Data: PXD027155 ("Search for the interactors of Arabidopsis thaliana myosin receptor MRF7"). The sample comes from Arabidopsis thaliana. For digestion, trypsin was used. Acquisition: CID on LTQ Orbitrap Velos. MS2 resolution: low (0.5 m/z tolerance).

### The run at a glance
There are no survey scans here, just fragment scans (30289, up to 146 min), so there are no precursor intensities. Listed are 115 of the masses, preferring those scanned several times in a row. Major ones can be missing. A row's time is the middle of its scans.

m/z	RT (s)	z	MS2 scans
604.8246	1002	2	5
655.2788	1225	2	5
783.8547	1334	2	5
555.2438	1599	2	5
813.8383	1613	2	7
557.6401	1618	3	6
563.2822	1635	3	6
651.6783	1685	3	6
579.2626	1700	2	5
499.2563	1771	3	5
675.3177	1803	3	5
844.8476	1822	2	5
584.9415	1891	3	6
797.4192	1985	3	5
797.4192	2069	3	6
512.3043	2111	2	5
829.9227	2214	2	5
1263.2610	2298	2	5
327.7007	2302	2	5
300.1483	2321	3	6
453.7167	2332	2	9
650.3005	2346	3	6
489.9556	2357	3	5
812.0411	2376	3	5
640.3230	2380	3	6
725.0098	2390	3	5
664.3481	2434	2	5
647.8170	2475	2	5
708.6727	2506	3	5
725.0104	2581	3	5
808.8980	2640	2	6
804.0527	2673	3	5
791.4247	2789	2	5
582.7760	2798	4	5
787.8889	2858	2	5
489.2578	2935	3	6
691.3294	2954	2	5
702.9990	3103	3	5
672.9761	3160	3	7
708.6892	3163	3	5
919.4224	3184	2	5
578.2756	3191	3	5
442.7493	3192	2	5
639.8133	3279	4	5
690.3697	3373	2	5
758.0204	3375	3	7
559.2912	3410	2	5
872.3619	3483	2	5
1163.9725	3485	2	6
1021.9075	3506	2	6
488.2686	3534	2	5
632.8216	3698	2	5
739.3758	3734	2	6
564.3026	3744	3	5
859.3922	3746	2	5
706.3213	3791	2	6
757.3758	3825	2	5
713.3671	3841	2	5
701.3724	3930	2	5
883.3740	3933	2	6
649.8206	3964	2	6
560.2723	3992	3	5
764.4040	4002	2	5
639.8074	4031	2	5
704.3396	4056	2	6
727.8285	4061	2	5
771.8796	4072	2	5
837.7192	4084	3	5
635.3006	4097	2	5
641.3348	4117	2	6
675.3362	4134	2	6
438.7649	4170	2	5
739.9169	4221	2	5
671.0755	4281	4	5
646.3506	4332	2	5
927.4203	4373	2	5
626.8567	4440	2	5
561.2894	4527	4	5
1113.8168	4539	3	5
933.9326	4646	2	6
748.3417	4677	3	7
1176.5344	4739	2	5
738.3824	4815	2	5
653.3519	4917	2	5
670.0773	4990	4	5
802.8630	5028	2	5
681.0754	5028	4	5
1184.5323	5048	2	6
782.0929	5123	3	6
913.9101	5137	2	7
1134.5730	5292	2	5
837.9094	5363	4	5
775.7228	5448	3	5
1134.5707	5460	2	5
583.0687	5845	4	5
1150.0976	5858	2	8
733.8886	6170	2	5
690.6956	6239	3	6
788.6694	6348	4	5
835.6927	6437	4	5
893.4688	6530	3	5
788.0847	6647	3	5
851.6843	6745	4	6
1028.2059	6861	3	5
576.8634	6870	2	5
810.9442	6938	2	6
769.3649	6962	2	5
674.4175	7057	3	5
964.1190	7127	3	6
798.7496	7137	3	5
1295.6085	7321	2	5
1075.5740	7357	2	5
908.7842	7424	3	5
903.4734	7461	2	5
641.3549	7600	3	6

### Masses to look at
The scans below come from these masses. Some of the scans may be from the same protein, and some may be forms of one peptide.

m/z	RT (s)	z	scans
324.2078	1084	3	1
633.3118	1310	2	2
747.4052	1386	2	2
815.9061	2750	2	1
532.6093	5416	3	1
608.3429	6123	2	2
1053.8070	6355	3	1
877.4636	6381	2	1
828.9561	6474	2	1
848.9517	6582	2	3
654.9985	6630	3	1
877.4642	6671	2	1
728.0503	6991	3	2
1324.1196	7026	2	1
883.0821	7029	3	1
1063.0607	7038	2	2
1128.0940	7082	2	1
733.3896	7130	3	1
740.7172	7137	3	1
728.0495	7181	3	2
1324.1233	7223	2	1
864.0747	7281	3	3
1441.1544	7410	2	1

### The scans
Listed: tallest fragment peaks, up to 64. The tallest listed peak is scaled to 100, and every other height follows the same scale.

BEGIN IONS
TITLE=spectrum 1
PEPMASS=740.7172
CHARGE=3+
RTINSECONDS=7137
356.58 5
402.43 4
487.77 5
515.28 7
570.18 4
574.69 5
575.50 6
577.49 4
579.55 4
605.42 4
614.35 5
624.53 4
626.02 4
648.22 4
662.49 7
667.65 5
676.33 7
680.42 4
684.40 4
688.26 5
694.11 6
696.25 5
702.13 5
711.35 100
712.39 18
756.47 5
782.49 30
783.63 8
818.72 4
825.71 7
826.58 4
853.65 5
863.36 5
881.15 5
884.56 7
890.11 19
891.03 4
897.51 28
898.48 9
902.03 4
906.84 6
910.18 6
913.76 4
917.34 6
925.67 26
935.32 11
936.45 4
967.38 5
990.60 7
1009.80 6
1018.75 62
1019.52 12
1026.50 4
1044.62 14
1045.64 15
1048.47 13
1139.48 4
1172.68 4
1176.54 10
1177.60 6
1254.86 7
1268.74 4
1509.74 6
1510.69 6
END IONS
Match: ALGEAQDDILQFDAPVLINR, carrying a sodium ion in place of a proton (+21.982 Da) at an undetermined site - highly likely
Source protein: Lipoxygenase 2, chloroplastic (LOX2, P38418)
Assigned peaks: y4 = 515.28 | b6 = 570.18 | y5 = 614.35 | b12 2+ = 662.49 | y6 = 711.35 | y6 13C = 712.39 | y7 = 782.49 | y7 13C = 783.63 | y15 2+ = 890.11 | y8 = 897.51 | y8 13C = 898.48 | b9-H2O = 917.34 | y16 2+ = 925.67 | b9 = 935.32 | b9 13C = 936.45 | y18 2+ = 1018.75 | y9-H2O = 1026.50 | y9 = 1044.62 | b10 = 1048.47 | y10 = 1172.68 | b11 = 1176.54 | b11 13C = 1177.60 | b14 = 1509.74 | b14 13C = 1510.69

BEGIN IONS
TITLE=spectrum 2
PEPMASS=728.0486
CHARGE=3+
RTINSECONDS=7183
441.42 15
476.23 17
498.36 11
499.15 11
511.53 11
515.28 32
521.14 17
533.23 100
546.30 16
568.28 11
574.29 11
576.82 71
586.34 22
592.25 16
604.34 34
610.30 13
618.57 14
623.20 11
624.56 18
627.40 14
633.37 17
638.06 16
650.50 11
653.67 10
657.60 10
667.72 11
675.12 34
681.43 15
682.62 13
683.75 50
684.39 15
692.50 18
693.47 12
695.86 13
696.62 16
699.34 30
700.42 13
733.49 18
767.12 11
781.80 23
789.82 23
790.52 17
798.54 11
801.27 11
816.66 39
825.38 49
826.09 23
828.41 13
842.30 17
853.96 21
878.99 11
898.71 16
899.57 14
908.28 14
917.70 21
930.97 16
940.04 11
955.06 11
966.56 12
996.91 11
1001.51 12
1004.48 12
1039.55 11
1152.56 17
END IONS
Match: HLSD(cam)PFGNNLLTVIAGTAER - less likely; else (cam)-HLSDPFGNNLLTVIAGTAER - less likely; else H(cam)LSDPFGNNLLTVIAGTAER - less likely
The fragments leave the site open.
Source protein: Chlorophyll a-b binding protein CP26, chloroplastic (LHCB5, Q9XF89), if the peptide is right
Assigned peaks, assuming the first: y4 = 476.23 | y5 = 533.23 | b10 2+ = 576.82 | y6-H2O = 586.34 | y6 = 604.34 | b11 2+ = 633.37 | b12-H2O 2+ = 675.12 | b12 2+ = 683.75 | b13 2+ = 733.49 | y8 = 816.66 | b15 2+ = 825.38 | b16 2+ = 853.96 | y9 = 917.70 | b18 2+ = 940.04 | y18 2+ = 966.56 | b19 2+ = 1004.48 | b9 = 1039.55 | b10 = 1152.56

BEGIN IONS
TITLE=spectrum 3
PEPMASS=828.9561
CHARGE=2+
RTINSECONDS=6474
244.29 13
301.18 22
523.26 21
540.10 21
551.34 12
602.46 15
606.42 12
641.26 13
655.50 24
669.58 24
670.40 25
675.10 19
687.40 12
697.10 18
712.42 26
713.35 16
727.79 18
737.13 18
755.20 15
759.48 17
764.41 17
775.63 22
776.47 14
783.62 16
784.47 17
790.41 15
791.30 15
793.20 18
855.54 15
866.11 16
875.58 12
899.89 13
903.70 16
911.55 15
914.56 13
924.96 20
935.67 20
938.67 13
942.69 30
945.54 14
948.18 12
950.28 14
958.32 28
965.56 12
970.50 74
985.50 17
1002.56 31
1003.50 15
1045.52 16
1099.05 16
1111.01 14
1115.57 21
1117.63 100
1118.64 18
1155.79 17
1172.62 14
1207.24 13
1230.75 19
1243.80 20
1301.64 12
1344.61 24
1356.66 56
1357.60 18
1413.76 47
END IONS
Match: unassigned

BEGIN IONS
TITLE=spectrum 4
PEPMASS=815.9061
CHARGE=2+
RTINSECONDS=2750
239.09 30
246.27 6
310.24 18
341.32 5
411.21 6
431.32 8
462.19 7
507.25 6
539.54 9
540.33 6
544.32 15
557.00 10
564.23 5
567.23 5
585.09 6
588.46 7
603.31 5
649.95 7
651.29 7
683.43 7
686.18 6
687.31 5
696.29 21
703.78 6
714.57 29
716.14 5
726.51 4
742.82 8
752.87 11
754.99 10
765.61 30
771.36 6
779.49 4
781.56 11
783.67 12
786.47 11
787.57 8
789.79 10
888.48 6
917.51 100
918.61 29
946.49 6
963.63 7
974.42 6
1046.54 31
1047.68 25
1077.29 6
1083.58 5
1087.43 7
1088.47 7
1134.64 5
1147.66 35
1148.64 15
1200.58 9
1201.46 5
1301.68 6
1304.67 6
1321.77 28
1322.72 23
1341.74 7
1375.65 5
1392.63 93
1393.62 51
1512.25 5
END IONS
Match: THAC(pam)TEPYIIAANR - highly likely
Source protein: Lipoxygenase 2, chloroplastic (LOX2, P38418)
Assigned peaks: b2 = 239.09 | b3 = 310.24 | y4 = 431.32 | y5 = 544.32 | b5-H2O = 567.23 | b6-H2O = 696.29 | y13 2+ = 765.61 | y8 = 917.51 | y8 13C = 918.61 | a8 = 946.49 | b8 = 974.42 | y9 = 1046.54 | y9 13C = 1047.68 | b9 = 1087.43 | y10 = 1147.66 | y10 13C = 1148.64 | b10 = 1200.58 | b10 13C = 1201.46 | y11-NH3 = 1304.67 | y11 = 1321.77 | y11 13C = 1322.72 | y12-NH3 = 1375.65 | y12 = 1392.63 | y12 13C = 1393.62

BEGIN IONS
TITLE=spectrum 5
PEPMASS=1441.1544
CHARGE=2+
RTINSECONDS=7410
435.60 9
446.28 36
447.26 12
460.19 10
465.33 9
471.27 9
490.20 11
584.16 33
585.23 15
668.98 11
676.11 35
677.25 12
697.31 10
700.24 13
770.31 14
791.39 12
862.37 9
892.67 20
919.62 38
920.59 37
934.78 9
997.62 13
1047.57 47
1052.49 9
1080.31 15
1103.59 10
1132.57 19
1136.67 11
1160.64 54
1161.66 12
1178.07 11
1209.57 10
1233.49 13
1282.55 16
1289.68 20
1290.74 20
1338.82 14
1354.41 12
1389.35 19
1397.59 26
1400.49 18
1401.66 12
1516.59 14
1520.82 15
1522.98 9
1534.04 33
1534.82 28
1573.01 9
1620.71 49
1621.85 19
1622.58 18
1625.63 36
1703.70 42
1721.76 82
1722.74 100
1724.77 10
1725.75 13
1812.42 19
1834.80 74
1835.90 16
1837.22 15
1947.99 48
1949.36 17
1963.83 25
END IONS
Match: HYYPDEELITSDEELQGWWSEVR - almost certain
Source protein: Lipoxygenase 2, chloroplastic (LOX2, P38418)
Assigned peaks: b3-H2O = 446.28 | b3-H2O 13C = 447.26 | y4 = 490.20 | b5 or y5 = 676.11 | y6 = 862.37 | y7 = 919.62 | y8 or b8 = 1047.57 | y18 2+ or b18 2+ = 1103.59 | a9 = 1132.57 | y9 or b9 = 1160.64 | y20 2+ = 1209.57 | a10 = 1233.49 | y10 = 1289.68 | y10 13C = 1290.74 | b22 2+ = 1354.41 | y12 = 1534.04 | y13 = 1620.71 | y13 13C = 1621.85 | b14-H2O = 1703.70 | y14 or b14 = 1721.76 | y15 or b15 = 1834.80 | y16 = 1947.99

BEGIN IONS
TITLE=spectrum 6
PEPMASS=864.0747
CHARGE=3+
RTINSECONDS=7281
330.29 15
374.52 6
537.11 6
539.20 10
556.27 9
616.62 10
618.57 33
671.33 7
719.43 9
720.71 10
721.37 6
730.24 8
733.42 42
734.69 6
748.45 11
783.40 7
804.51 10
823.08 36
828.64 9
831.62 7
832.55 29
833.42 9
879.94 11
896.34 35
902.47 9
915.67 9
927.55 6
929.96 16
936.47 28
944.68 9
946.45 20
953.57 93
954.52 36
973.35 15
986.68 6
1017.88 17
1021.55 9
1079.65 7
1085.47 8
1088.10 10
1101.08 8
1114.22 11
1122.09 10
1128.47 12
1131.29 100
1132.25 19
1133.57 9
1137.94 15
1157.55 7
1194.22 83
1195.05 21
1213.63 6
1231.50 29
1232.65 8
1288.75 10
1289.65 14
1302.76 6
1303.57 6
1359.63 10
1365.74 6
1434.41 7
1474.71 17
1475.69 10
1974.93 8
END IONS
Match: SEIPEYLNGEVAGDYGYDPFGLGK - almost certain
Source protein: Chlorophyll a-b binding protein CP26, chloroplastic (LHCB5, Q9XF89)
Assigned peaks: b3 = 330.29 | b5 = 556.27 | y11 2+ or b11 2+ = 616.62 | y6 = 618.57 | b6 = 719.43 | y14 2+ = 730.24 | y7 = 733.42 | a7 = 804.51 | y16 2+ = 823.08 | b7 = 832.55 | b7 13C = 833.42 | y17 2+ = 879.94 | y8 = 896.34 | y18-H2O 2+ = 927.55 | y18 2+ or y9-NH3 = 936.47 | b8 = 946.45 | y9 = 953.57 | y9 13C = 954.52 | y19 2+ = 1017.88 | y21-H2O 2+ = 1122.09 | b21-H2O 2+ = 1128.47 | y21 2+ = 1131.29 | b21 2+ = 1137.94 | b22 2+ = 1194.22 | y11 or b11 = 1231.50 | y12 = 1288.75 | b12 = 1302.76 | y13 or b13 = 1359.63 | b14 = 1474.71 | b14 13C = 1475.69

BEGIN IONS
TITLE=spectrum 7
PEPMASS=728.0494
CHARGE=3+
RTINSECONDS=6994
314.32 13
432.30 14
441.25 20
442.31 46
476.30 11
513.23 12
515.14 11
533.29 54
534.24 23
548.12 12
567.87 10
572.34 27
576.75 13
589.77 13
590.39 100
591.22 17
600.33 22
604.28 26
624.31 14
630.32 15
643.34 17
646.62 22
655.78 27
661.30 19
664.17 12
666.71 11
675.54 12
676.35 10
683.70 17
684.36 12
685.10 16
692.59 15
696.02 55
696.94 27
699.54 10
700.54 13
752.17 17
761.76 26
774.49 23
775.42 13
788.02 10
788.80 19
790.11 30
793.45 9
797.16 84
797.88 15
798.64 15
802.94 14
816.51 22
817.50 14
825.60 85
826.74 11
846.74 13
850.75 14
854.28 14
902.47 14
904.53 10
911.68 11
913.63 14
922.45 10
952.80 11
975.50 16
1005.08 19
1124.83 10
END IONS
Match: (cam)-HLSDPFGNNLLTVIAGTAER - about even; else HLSD(cam)PFGNNLLTVIAGTAER - less likely; else H(cam)LSDPFGNNLLTVIAGTAER - less likely
The fragments leave the site open.
Source protein: Chlorophyll a-b binding protein CP26, chloroplastic (LHCB5, Q9XF89), if the peptide is right
Assigned peaks, assuming the first: y4 = 476.30 | y5 = 533.29 | y5 13C = 534.24 | y11 2+ = 572.34 | b10 2+ = 576.75 | y6 = 604.28 | b14 2+ = 790.11 | b7-H2O = 793.45 | y8 = 816.51 | y8 13C = 817.50 | b15 2+ = 825.60 | b16 2+ = 854.28 | b17 2+ = 904.53

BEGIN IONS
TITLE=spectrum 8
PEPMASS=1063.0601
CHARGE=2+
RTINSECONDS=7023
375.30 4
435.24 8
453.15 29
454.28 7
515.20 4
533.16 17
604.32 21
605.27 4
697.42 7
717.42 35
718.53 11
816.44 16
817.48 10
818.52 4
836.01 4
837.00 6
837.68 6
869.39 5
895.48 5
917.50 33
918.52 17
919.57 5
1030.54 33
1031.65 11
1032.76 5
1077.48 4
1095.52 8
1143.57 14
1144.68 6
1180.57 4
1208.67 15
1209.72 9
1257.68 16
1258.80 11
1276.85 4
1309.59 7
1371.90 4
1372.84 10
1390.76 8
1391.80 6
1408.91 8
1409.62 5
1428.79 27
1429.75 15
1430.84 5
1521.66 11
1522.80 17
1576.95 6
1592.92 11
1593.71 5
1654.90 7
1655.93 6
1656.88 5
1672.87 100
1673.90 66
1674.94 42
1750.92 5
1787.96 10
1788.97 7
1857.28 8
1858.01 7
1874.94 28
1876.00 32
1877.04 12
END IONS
Match: HLSDPFGNNLLTVIAGTAER - almost certain
Source protein: Chlorophyll a-b binding protein CP26, chloroplastic (LHCB5, Q9XF89)
Assigned peaks: y3 = 375.30 | b4-H2O = 435.24 | b4 = 453.15 | b4 13C = 454.28 | y5-H2O = 515.20 | y5 = 533.16 | y6 = 604.32 | y6 13C = 605.27 | b6 = 697.42 | y7 = 717.42 | y7 13C = 718.53 | y8 = 816.44 | y8 13C = 817.48 | y16 2+ = 837.00 | y9 = 917.50 | y9 13C = 918.52 | y10 = 1030.54 | y10 13C = 1031.65 | b10-H2O = 1077.48 | b10 = 1095.52 | y11 = 1143.57 | y11 13C = 1144.68 | a11 = 1180.57 | b11 = 1208.67 | b11 13C = 1209.72 | y12 = 1257.68 | y12 13C = 1258.80 | b12 = 1309.59 | b13-H2O = 1390.76 | y14 = 1428.79 | y14 13C = 1429.75 | b14 = 1521.66 | b15 = 1592.92 | y16-H2O = 1654.90 | y16 = 1672.87 | y16 13C = 1673.90 | b17 = 1750.92 | y17 = 1787.96 | y17 13C = 1788.97 | y18-NH3 = 1858.01 | y18 = 1874.94 | y18 13C = 1876.00

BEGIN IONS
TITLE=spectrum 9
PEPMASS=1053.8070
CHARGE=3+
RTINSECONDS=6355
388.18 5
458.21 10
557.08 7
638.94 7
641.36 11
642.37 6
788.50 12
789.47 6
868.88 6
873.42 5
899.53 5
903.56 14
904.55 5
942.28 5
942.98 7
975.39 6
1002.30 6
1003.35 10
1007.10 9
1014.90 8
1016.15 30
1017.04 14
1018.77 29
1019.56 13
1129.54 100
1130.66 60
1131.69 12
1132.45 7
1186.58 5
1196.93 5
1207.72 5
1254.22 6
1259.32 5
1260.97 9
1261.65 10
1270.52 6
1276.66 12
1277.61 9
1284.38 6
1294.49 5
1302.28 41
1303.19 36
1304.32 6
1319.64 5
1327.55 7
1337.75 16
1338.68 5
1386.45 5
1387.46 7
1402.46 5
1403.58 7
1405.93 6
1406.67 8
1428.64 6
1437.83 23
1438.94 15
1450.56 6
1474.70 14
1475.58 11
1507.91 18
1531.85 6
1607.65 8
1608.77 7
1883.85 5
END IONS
Match: VWAEAPDEKYEC(cam)EFEM(ox)PEDFGPVGAIK - almost certain
Source protein: Lipoxygenase 2, chloroplastic (LOX2, P38418)
Assigned peaks: y4 = 388.18 | a4 = 458.21 | y12 2+ = 638.94 | y7 = 641.36 | y7 13C = 642.37 | y8 = 788.50 | y8 13C = 789.47 | b14-H2O 2+ = 868.88 | y9 = 903.56 | y9 13C = 904.55 | b15 2+ = 942.28 | b16-H2O 2+ = 1007.10 | y26-H2O 3+ = 1014.90 | b16 2+ = 1016.15 | y11 = 1129.54 | y11 13C = 1130.66 | b19 2+ = 1186.58 | y12 = 1276.66 | y12 13C = 1277.61 | y22 2+ = 1302.28 | y23 2+ = 1337.75 | y25-H2O 2+ = 1428.64 | y25 2+ = 1437.83 | b13 = 1607.65 | b13 13C = 1608.77 | b15 = 1883.85

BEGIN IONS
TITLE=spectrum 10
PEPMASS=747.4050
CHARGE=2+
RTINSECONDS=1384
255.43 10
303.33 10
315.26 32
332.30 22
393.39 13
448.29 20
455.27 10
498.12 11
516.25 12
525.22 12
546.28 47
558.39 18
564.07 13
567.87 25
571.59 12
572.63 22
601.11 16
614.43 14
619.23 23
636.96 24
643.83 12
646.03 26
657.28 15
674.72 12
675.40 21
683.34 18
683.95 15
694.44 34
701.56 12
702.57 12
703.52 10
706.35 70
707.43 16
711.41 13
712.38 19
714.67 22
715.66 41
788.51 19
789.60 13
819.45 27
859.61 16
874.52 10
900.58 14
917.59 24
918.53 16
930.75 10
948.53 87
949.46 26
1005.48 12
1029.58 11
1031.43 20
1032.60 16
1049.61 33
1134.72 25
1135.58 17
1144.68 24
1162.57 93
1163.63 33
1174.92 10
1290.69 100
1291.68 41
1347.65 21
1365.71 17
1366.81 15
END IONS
Match: YRKEELETLQGK - almost certain
Source protein: Lipoxygenase 2, chloroplastic (LOX2, P38418)
Assigned peaks: b2-NH3 = 303.33 | y3 = 332.30 | b3 = 448.29 | y5 = 546.28 | b10 2+ = 646.03 | y6 = 675.40 | b5 = 706.35 | b5 13C = 707.43 | y7 = 788.51 | y7 13C = 789.60 | b6 = 819.45 | y8-NH3 = 900.58 | y8 = 917.59 | y8 13C = 918.53 | b7 = 948.53 | b7 13C = 949.46 | y9-NH3 = 1029.58 | b8-H2O = 1031.43 | b8-H2O 13C = 1032.60 | b8 = 1049.61 | b9-H2O = 1144.68 | b9 = 1162.57 | b9 13C = 1163.63 | b10 = 1290.69 | b10 13C = 1291.68 | b11 = 1347.65

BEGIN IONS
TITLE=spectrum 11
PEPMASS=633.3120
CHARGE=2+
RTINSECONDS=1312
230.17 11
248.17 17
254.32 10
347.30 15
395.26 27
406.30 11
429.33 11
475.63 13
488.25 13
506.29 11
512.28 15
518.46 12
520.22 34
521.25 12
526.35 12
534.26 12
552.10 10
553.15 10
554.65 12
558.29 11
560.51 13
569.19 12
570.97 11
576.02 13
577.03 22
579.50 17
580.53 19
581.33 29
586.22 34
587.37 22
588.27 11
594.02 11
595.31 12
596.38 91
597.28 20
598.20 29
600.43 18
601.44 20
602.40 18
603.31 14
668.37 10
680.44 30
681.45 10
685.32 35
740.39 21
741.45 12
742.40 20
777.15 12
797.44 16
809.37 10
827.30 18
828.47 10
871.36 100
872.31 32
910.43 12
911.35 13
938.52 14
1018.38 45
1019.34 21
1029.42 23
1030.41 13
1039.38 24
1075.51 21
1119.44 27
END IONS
Match: (cam)-NREEVGEFTK - about even; else NRE(cam)EVGEFTK - less likely
The fragments leave the site open.
Source protein: Lipoxygenase 2, chloroplastic (LOX2, P38418), if the peptide is right
Assigned peaks, assuming the first: y2-H2O = 230.17 | y2 = 248.17 | y3 = 395.26 | y4-H2O = 506.29 | a4 = 558.29 | b4-NH3 = 569.19 | y5 = 581.33 | b4 = 586.22 | y6 = 680.44 | y6 13C = 681.45 | b5 = 685.32 | b6 = 742.40 | y7 = 809.37 | b7 = 871.36 | b7 13C = 872.31 | y8 = 938.52 | b8 = 1018.38 | b8 13C = 1019.34 | b9 = 1119.44

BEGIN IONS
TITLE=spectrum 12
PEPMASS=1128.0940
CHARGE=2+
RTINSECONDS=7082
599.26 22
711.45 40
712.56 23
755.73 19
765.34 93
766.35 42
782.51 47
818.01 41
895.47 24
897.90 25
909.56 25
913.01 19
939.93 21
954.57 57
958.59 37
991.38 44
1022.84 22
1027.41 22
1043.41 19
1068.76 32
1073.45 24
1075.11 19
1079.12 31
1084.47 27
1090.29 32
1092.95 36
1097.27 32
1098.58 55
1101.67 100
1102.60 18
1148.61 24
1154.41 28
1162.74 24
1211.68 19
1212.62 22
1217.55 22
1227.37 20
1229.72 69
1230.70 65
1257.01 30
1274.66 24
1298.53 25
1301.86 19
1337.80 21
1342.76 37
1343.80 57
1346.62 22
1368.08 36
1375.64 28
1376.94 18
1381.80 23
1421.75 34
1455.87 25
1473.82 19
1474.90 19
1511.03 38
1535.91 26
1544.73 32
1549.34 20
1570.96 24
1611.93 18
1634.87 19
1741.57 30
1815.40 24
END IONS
Match: ALGEAQDDILQFD(cam)APVLINR - about even
Source protein: Lipoxygenase 2, chloroplastic (LOX2, P38418), if the peptide is right
Assigned peaks: y6 = 711.45 | y6 13C = 712.56 | y7 = 782.51 | b9-H2O = 895.47 | y8 = 954.57 | y19 2+ = 1092.95 | y9 = 1101.67 | y9 13C = 1102.60 | y10-H2O = 1211.68 | y10-NH3 = 1212.62 | y10 = 1229.72 | y10 13C = 1230.70 | y11 = 1342.76 | y12 = 1455.87 | b13 = 1473.82 | b13 13C = 1474.90 | b14 = 1544.73 | y13 = 1570.96

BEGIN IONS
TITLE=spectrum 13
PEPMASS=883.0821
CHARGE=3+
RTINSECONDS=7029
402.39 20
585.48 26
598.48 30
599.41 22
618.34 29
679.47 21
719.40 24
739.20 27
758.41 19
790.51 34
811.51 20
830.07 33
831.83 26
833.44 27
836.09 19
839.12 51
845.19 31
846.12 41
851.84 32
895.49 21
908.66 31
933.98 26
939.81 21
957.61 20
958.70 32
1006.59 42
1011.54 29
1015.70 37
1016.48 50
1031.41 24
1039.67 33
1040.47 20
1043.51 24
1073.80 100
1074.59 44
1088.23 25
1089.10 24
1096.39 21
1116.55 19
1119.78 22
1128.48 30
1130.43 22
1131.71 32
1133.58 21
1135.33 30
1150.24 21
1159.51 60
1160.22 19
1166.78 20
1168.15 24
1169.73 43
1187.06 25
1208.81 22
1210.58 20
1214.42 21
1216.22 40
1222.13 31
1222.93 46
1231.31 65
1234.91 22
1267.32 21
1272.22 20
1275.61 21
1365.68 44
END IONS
Match: SEIPEYLNGEVAGD(cam)YGYDPFGLGK - less likely; else SEIPEYLNGEVAGDYGYD(cam)PFGLGK - less likely
The fragments leave the site open.
Source protein: Chlorophyll a-b binding protein CP26, chloroplastic (LHCB5, Q9XF89), if the peptide is right
Assigned peaks, assuming the first: y6 = 618.34 | b6 = 719.40 | y14 2+ = 758.41 | b15-H2O 2+ = 839.12 | y16 2+ = 851.84 | y17 2+ = 908.66 | b18-H2O 2+ = 1006.59 | b18 2+ = 1015.70 | y10 = 1116.55 | b20-H2O 2+ = 1128.48 | y21 2+ = 1159.51 | y22 2+ = 1216.22 | b22 2+ = 1222.93

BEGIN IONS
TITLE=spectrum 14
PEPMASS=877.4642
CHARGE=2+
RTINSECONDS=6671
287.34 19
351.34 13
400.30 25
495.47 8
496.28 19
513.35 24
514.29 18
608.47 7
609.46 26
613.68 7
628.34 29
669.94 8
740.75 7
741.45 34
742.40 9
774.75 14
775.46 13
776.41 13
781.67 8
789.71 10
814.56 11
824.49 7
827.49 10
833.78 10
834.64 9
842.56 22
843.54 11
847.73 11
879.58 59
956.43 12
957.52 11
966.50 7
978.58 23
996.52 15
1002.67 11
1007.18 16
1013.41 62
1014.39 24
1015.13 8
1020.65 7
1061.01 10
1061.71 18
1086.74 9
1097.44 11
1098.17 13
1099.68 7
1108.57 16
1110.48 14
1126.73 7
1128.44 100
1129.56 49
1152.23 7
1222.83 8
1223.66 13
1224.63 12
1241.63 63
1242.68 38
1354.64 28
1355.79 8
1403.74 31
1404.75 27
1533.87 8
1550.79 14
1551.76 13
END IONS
Match: (cam)-TGALLLDGNTLNYFGK - more likely than not
Source protein: Chlorophyll a-b binding protein CP26, chloroplastic (LHCB5, Q9XF89), if the peptide is right
Assigned peaks: y3 = 351.34 | b4 = 400.30 | b5-H2O = 495.47 | y4-H2O = 496.28 | b5 = 513.35 | y4 = 514.29 | b6-H2O = 608.47 | y5 = 628.34 | y6 or b7 = 741.45 | y7-H2O = 824.49 | y7 = 842.56 | y7 13C = 843.54 | y8 = 956.43 | b10-NH3 or y9-NH3 = 996.52 | y9 = 1013.41 | y9 13C = 1014.39 | b11-H2O = 1108.57 | b11 = 1126.73 | y10 = 1128.44 | y10 13C = 1129.56 | b12-H2O = 1222.83 | b12-NH3 or y11-H2O = 1223.66 | y11 = 1241.63 | y11 13C = 1242.68 | y12 = 1354.64 | y12 13C = 1355.79 | b13 = 1403.74 | b13 13C = 1404.75 | b14-NH3 = 1533.87 | b14 = 1550.79 | b14 13C = 1551.76

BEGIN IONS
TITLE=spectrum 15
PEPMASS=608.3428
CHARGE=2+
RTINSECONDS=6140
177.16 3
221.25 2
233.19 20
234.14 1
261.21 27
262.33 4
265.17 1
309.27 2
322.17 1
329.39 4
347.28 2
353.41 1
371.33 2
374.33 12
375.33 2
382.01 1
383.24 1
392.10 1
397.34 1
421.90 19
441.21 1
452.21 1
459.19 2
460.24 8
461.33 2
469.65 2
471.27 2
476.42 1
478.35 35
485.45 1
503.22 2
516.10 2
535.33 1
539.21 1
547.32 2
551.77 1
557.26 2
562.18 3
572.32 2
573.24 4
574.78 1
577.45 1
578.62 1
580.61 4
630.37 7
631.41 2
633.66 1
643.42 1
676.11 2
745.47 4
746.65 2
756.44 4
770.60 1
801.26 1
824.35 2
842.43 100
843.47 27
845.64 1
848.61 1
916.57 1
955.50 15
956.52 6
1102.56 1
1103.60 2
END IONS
Match: IFLPDGLLD(cam)R - more likely than not
Source protein: Chlorophyll a-b binding protein CP26, chloroplastic (LHCB5, Q9XF89), if the peptide is right
Assigned peaks: a2 = 233.19 | b2 = 261.21 | b3 = 374.33 | b3 13C = 375.33 | y7 2+ = 421.90 | y3 = 460.24 | y3 13C = 461.33 | y8 2+ = 478.35 | y4 = 573.24 | y5 = 630.37 | y5 13C = 631.41 | y6 = 745.47 | y6 13C = 746.65 | b7 = 756.44 | y7 = 842.43 | y7 13C = 843.47 | y8 = 955.50 | y8 13C = 956.52

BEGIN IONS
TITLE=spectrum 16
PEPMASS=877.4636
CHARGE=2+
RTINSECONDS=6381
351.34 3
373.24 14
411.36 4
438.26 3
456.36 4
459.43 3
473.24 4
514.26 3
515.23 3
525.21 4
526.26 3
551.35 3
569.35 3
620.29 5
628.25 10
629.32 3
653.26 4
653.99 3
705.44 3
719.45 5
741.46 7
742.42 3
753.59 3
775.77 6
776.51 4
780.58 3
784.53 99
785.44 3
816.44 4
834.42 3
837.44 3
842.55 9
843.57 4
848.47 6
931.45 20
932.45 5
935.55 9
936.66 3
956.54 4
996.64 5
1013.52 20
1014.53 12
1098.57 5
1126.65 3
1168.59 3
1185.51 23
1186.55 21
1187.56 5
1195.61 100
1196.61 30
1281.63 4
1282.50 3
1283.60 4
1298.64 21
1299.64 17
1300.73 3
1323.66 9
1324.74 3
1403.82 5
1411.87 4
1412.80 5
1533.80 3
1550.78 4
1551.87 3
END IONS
Match: TGALLLD(cam)GNTLNYFGK - more likely than not
Source protein: Chlorophyll a-b binding protein CP26, chloroplastic (LHCB5, Q9XF89), if the peptide is right
Assigned peaks: y3 = 351.34 | b5-H2O = 438.26 | b5 = 456.36 | y4 = 514.26 | b6-H2O = 551.35 | b6 = 569.35 | y5 = 628.25 | y5 13C = 629.32 | b8-H2O = 780.58 | y7 = 842.55 | y7 13C = 843.57 | y8 = 956.54 | y9 or b10 = 1013.52 | b11 = 1126.65 | y10-NH3 = 1168.59 | y10 = 1185.51 | y10 13C = 1186.55 | y11-NH3 = 1281.63 | y11-NH3 13C = 1282.50 | y11 = 1298.64 | y11 13C = 1299.64 | b13 = 1403.82 | y12 = 1411.87 | b14-NH3 = 1533.80 | b14 = 1550.78 | b14 13C = 1551.87

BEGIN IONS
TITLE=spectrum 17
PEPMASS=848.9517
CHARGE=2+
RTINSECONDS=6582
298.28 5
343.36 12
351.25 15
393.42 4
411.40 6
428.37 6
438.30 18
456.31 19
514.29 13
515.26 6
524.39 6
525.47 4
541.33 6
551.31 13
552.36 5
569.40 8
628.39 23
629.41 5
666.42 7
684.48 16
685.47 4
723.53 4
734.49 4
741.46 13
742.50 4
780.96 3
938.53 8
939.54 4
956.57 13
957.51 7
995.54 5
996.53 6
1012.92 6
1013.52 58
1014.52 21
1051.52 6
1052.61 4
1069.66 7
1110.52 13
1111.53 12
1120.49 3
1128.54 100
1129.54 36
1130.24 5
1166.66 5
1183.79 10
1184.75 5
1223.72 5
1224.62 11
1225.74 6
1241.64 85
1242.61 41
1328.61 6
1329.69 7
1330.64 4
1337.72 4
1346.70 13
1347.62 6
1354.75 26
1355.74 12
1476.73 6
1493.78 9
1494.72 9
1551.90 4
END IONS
Match: TGALLLDGNTLNYFGK - almost certain
Source protein: Chlorophyll a-b binding protein CP26, chloroplastic (LHCB5, Q9XF89)
Assigned peaks: b4 = 343.36 | y3 = 351.25 | a5 = 428.37 | b5-H2O = 438.30 | b5 = 456.31 | y4 = 514.29 | y4 13C = 515.26 | a6 = 541.33 | b6-H2O = 551.31 | b6 = 569.40 | y5 = 628.39 | y5 13C = 629.41 | b7-H2O = 666.42 | b7 = 684.48 | b7 13C = 685.47 | y13 2+ = 734.49 | y6 or b8 = 741.46 | y8 or b10 = 956.57 | y9-H2O = 995.54 | y9-NH3 = 996.53 | y9 = 1013.52 | y9 13C = 1014.52 | b11-H2O = 1051.52 | b11 = 1069.66 | y10-H2O = 1110.52 | y10 = 1128.54 | y10 13C = 1129.54 | b12-NH3 = 1166.66 | b12 = 1183.79 | b12 13C = 1184.75 | y11-H2O = 1223.72 | y11-NH3 = 1224.62 | y11-NH3 13C = 1225.74 | y11 = 1241.64 | y11 13C = 1242.61 | b13-NH3 = 1329.69 | b13-NH3 13C = 1330.64 | y12-NH3 = 1337.72 | b13 = 1346.70 | b13 13C = 1347.62 | y12 = 1354.75 | y12 13C = 1355.74 | b14-NH3 = 1476.73 | b14 = 1493.78 | b14 13C = 1494.72

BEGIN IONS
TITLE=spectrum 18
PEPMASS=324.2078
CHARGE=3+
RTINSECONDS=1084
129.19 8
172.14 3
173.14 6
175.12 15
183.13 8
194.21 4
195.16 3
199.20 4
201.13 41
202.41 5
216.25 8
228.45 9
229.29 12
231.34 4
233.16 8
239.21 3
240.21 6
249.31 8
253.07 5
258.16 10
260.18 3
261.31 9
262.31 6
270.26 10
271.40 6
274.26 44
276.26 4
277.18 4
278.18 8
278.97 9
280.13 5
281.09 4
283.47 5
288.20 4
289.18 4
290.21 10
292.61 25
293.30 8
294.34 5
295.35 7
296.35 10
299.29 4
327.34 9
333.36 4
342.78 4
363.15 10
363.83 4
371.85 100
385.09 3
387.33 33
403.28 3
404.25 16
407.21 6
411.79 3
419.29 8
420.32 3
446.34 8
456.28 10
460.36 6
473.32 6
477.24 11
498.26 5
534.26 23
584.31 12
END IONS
Match: KVVEQLVR - more likely than not
Source protein: Glycolate oxidase 2 (GLO2, Q9LRS0), if the peptide is right
Assigned peaks: y1 = 175.12 | y4 2+ = 258.16 | y2 = 274.26 | b5 2+ = 292.61 | a3 = 299.29 | b3 = 327.34 | y3 = 387.33 | b4 = 456.28 | b5 = 584.31

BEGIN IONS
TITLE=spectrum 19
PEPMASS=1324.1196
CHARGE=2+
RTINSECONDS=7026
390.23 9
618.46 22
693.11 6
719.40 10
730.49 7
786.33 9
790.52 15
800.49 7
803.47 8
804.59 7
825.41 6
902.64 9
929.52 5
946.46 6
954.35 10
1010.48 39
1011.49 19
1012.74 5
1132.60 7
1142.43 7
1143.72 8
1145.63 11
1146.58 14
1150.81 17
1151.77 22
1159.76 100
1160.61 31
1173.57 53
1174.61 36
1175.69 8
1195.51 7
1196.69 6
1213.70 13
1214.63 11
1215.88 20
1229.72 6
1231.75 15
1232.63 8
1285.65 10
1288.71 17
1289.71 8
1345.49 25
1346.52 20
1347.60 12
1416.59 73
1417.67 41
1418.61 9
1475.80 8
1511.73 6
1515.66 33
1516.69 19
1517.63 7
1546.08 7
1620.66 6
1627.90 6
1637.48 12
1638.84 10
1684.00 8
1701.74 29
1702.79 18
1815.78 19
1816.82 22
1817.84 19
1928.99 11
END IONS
Relative to scan 6, the neutral mass is about 57.02 Da heavier. Recurring here: that scan's b6, b8 and y6. Shifted by that mass, divided by the ion's charge: scan 6's y7 to 790.52, y9 to 1010.48, y12 to 1345.49, y21 2+ to 1159.76.
Match: SEIPEYLNGEVAGDYGYD(cam)PFGLGK - highly likely
Source protein: Chlorophyll a-b binding protein CP26, chloroplastic (LHCB5, Q9XF89)
Assigned peaks: y6 = 618.46 | b6 = 719.40 | y7 = 790.52 | b8-NH3 = 929.52 | b8 = 946.46 | y9 = 1010.48 | y9 13C = 1011.49 | b10 = 1132.60 | y21 2+ = 1159.76 | y10 = 1173.57 | y10 13C = 1174.61 | b11-H2O = 1213.70 | b11 = 1231.75 | b11 13C = 1232.63 | b12-NH3 = 1285.65 | y11 = 1288.71 | y11 13C = 1289.71 | y12 = 1345.49 | y12 13C = 1346.52 | y13 = 1416.59 | y13 13C = 1417.67 | y14 = 1515.66 | y14 13C = 1516.69 | b15-NH3 = 1620.66 | y16 = 1701.74 | y16 13C = 1702.79 | y17 = 1815.78 | y17 13C = 1816.82 | y18 = 1928.99

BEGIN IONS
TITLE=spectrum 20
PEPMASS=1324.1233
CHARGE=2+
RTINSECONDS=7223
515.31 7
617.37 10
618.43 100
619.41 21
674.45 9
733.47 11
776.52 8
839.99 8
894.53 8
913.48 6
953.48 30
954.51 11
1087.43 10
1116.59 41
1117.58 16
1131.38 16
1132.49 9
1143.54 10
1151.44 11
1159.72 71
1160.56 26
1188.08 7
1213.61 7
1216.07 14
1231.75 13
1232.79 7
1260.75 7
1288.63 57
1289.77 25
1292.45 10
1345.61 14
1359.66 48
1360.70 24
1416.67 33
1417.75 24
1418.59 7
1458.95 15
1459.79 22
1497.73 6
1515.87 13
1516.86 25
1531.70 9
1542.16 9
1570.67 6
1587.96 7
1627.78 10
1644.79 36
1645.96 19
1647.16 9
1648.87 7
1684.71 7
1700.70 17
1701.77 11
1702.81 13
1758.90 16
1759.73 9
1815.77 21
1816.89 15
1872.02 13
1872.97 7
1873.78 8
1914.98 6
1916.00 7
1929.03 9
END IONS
Match: no peptide assigned

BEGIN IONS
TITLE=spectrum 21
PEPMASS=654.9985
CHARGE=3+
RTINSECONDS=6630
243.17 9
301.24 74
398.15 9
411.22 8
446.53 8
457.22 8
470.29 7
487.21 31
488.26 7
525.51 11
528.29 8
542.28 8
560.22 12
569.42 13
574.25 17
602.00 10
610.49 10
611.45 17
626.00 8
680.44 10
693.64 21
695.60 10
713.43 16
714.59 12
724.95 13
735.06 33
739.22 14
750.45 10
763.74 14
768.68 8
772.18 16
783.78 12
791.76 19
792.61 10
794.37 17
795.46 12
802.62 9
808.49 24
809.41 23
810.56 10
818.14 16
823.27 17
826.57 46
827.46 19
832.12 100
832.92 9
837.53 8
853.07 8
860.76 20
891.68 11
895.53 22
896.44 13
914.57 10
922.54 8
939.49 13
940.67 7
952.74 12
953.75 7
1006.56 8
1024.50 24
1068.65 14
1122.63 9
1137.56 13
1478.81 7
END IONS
Match: QSLVNGGGIIETC(cam)FWPGK - almost certain
Source protein: Lipoxygenase 2, chloroplastic (LOX2, P38418)
Assigned peaks: y3 = 301.24 | b4-NH3 = 411.22 | y4 = 487.21 | y4 13C = 488.26 | b5 = 542.28 | y9 2+ = 569.42 | y10 2+ = 626.00 | b8 = 713.43 | b14 2+ = 739.22 | y14 2+ = 768.68 | y6 = 794.37 | b9-H2O = 808.49 | y15 2+ = 818.14 | b9 = 826.57 | b9 13C = 827.46 | b15 2+ = 832.12 | y7 = 895.53 | y7 13C = 896.44 | b10-NH3 = 922.54 | b10 = 939.49 | b10 13C = 940.67 | y8-H2O = 1006.56 | y8 = 1024.50 | b11 = 1068.65 | y9 = 1137.56

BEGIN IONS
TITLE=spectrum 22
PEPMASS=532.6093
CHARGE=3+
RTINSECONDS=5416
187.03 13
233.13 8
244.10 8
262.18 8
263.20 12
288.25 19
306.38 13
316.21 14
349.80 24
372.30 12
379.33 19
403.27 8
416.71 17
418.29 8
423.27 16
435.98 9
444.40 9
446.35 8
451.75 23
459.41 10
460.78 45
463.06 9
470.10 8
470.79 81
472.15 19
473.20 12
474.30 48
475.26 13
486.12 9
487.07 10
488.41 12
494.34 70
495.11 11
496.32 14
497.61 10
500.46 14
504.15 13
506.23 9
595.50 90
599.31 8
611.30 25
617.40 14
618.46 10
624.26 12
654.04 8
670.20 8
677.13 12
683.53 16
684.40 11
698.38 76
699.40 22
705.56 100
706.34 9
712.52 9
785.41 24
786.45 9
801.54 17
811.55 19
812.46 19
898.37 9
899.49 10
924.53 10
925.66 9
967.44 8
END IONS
Match: DAGYHQLISHWLR - almost certain
Source protein: Lipoxygenase 2, chloroplastic (LOX2, P38418)
Assigned peaks: b2 = 187.03 | b3 = 244.10 | y2 = 288.25 | y4 2+ = 306.38 | y5 2+ = 349.80 | y7 2+ = 463.06 | y11 3+ = 470.79 | y3 = 474.30 | y3 13C = 475.26 | y12 3+ = 494.34 | y9 2+ = 595.50 | y4 = 611.30 | y10 2+ = 677.13 | y5 = 698.38 | y5 13C = 699.40 | y11 2+ = 705.56 | b7 = 785.41 | b7 13C = 786.45 | y6 = 811.55 | b8 = 898.37 | y7 = 924.53 | b9-H2O = 967.44

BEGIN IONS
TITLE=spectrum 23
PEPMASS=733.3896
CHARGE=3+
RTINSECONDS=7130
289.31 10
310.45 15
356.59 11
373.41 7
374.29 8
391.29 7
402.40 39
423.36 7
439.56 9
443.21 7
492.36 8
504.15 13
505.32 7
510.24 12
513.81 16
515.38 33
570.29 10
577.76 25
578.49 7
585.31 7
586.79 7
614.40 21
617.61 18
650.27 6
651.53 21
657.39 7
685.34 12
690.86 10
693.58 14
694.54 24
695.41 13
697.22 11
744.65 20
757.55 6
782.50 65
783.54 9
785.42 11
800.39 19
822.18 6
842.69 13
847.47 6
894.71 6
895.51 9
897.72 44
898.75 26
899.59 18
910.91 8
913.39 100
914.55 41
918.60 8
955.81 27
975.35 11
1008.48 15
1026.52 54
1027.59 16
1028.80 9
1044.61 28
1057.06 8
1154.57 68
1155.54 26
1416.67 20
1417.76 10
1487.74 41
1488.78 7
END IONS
Relative to scan 1, this peptide measures about 21.98 Da lighter. Shared peaks include that scan's b6, y4, y5, y7, y8 and y9. Shifted by that mass, divided by the ion's charge: scan 1's b9 to 913.39, b10 to 1026.52, b11 to 1154.57, b12 2+ to 651.53, b14 to 1487.74.
Match: ALGEAQDDILQFDAPVLINR - almost certain
Source protein: Lipoxygenase 2, chloroplastic (LOX2, P38418)
Assigned peaks: y2 = 289.31 | y3 = 402.40 | b10 2+ = 513.81 | y4 = 515.38 | b6 = 570.29 | b11 2+ = 577.76 | y10 2+ = 586.79 | y5 = 614.40 | b12 2+ = 651.53 | a7 = 657.39 | b7 = 685.34 | y6-NH3 = 694.54 | y6-NH3 13C = 695.41 | b14 2+ = 744.65 | y13 2+ = 757.55 | y7 = 782.50 | y7 13C = 783.54 | b8 = 800.39 | b16 2+ = 842.69 | b9-H2O = 895.51 | y8 = 897.72 | y8 13C = 898.75 | b9 = 913.39 | b18 2+ = 955.81 | b10-H2O = 1008.48 | b10 = 1026.52 | y9 = 1044.61 | b11 = 1154.57 | b11 13C = 1155.54 | b13 = 1416.67 | b13 13C = 1417.76 | b14 = 1487.74 | b14 13C = 1488.78

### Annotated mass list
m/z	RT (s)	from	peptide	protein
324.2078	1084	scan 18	KVVEQLVR (uncertain)	GLO2, if the peptide is right
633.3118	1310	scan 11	(cam)-NREEVGEFTK (only a guess)	LOX2, if the peptide is right
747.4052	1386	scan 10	YRKEELETLQGK	LOX2
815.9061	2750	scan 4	THAC(pam)TEPYIIAANR	LOX2
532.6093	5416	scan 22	DAGYHQLISHWLR	LOX2
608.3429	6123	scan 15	IFLPDGLLD(cam)R (uncertain)	LHCB5, if the peptide is right
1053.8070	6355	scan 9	VWAEAPDEKYEC(cam)EFEM(ox)PEDFGPVGAIK	LOX2
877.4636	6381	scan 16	TGALLLD(cam)GNTLNYFGK (uncertain)	LHCB5, if the peptide is right
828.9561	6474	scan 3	unlabelled	-
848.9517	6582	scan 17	TGALLLDGNTLNYFGK	LHCB5
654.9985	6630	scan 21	QSLVNGGGIIETC(cam)FWPGK	LOX2
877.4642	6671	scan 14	(cam)-TGALLLDGNTLNYFGK (uncertain)	LHCB5, if the peptide is right
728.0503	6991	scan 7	(cam)-HLSDPFGNNLLTVIAGTAER (only a guess)	LHCB5, if the peptide is right
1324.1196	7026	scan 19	SEIPEYLNGEVAGDYGYD(cam)PFGLGK	LHCB5
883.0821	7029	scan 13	SEIPEYLNGEVAGD(cam)YGYDPFGLGK (only a guess)	LHCB5, if the peptide is right
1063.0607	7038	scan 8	HLSDPFGNNLLTVIAGTAER	LHCB5
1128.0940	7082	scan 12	ALGEAQDDILQFD(cam)APVLINR (only a guess)	LOX2, if the peptide is right
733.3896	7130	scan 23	ALGEAQDDILQFDAPVLINR	LOX2
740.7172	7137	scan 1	ALGEAQDDILQFDAPVLINR + a sodium ion in place of a proton (+21.982 Da) (site open)	LOX2
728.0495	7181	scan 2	HLSD(cam)PFGNNLLTVIAGTAER (only a guess)	LHCB5, if the peptide is right
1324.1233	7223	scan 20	unlabelled	-
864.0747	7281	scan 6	SEIPEYLNGEVAGDYGYDPFGLGK	LHCB5
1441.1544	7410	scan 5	HYYPDEELITSDEELQGWWSEVR	LOX2

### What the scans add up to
- Scans 1, 4, 5, 9, 10, 21, 22 and 23: 7 peptides of Lipoxygenase 2, chloroplastic (LOX2, P38418). These scans cover residues 128-154, 215-226, 370-389, 545-571, 599-616 and 687-709 of its 896 residues. Scans 11 and 12 may belong here too.
- Scans 6, 8, 17 and 19: 3 peptides of Chlorophyll a-b binding protein CP26, chloroplastic (LHCB5, Q9XF89). These scans cover residues 79-102, 150-165 and 257-276 of its 280 residues. Scans 2, 7, 13, 14, 15 and 16 may belong here too.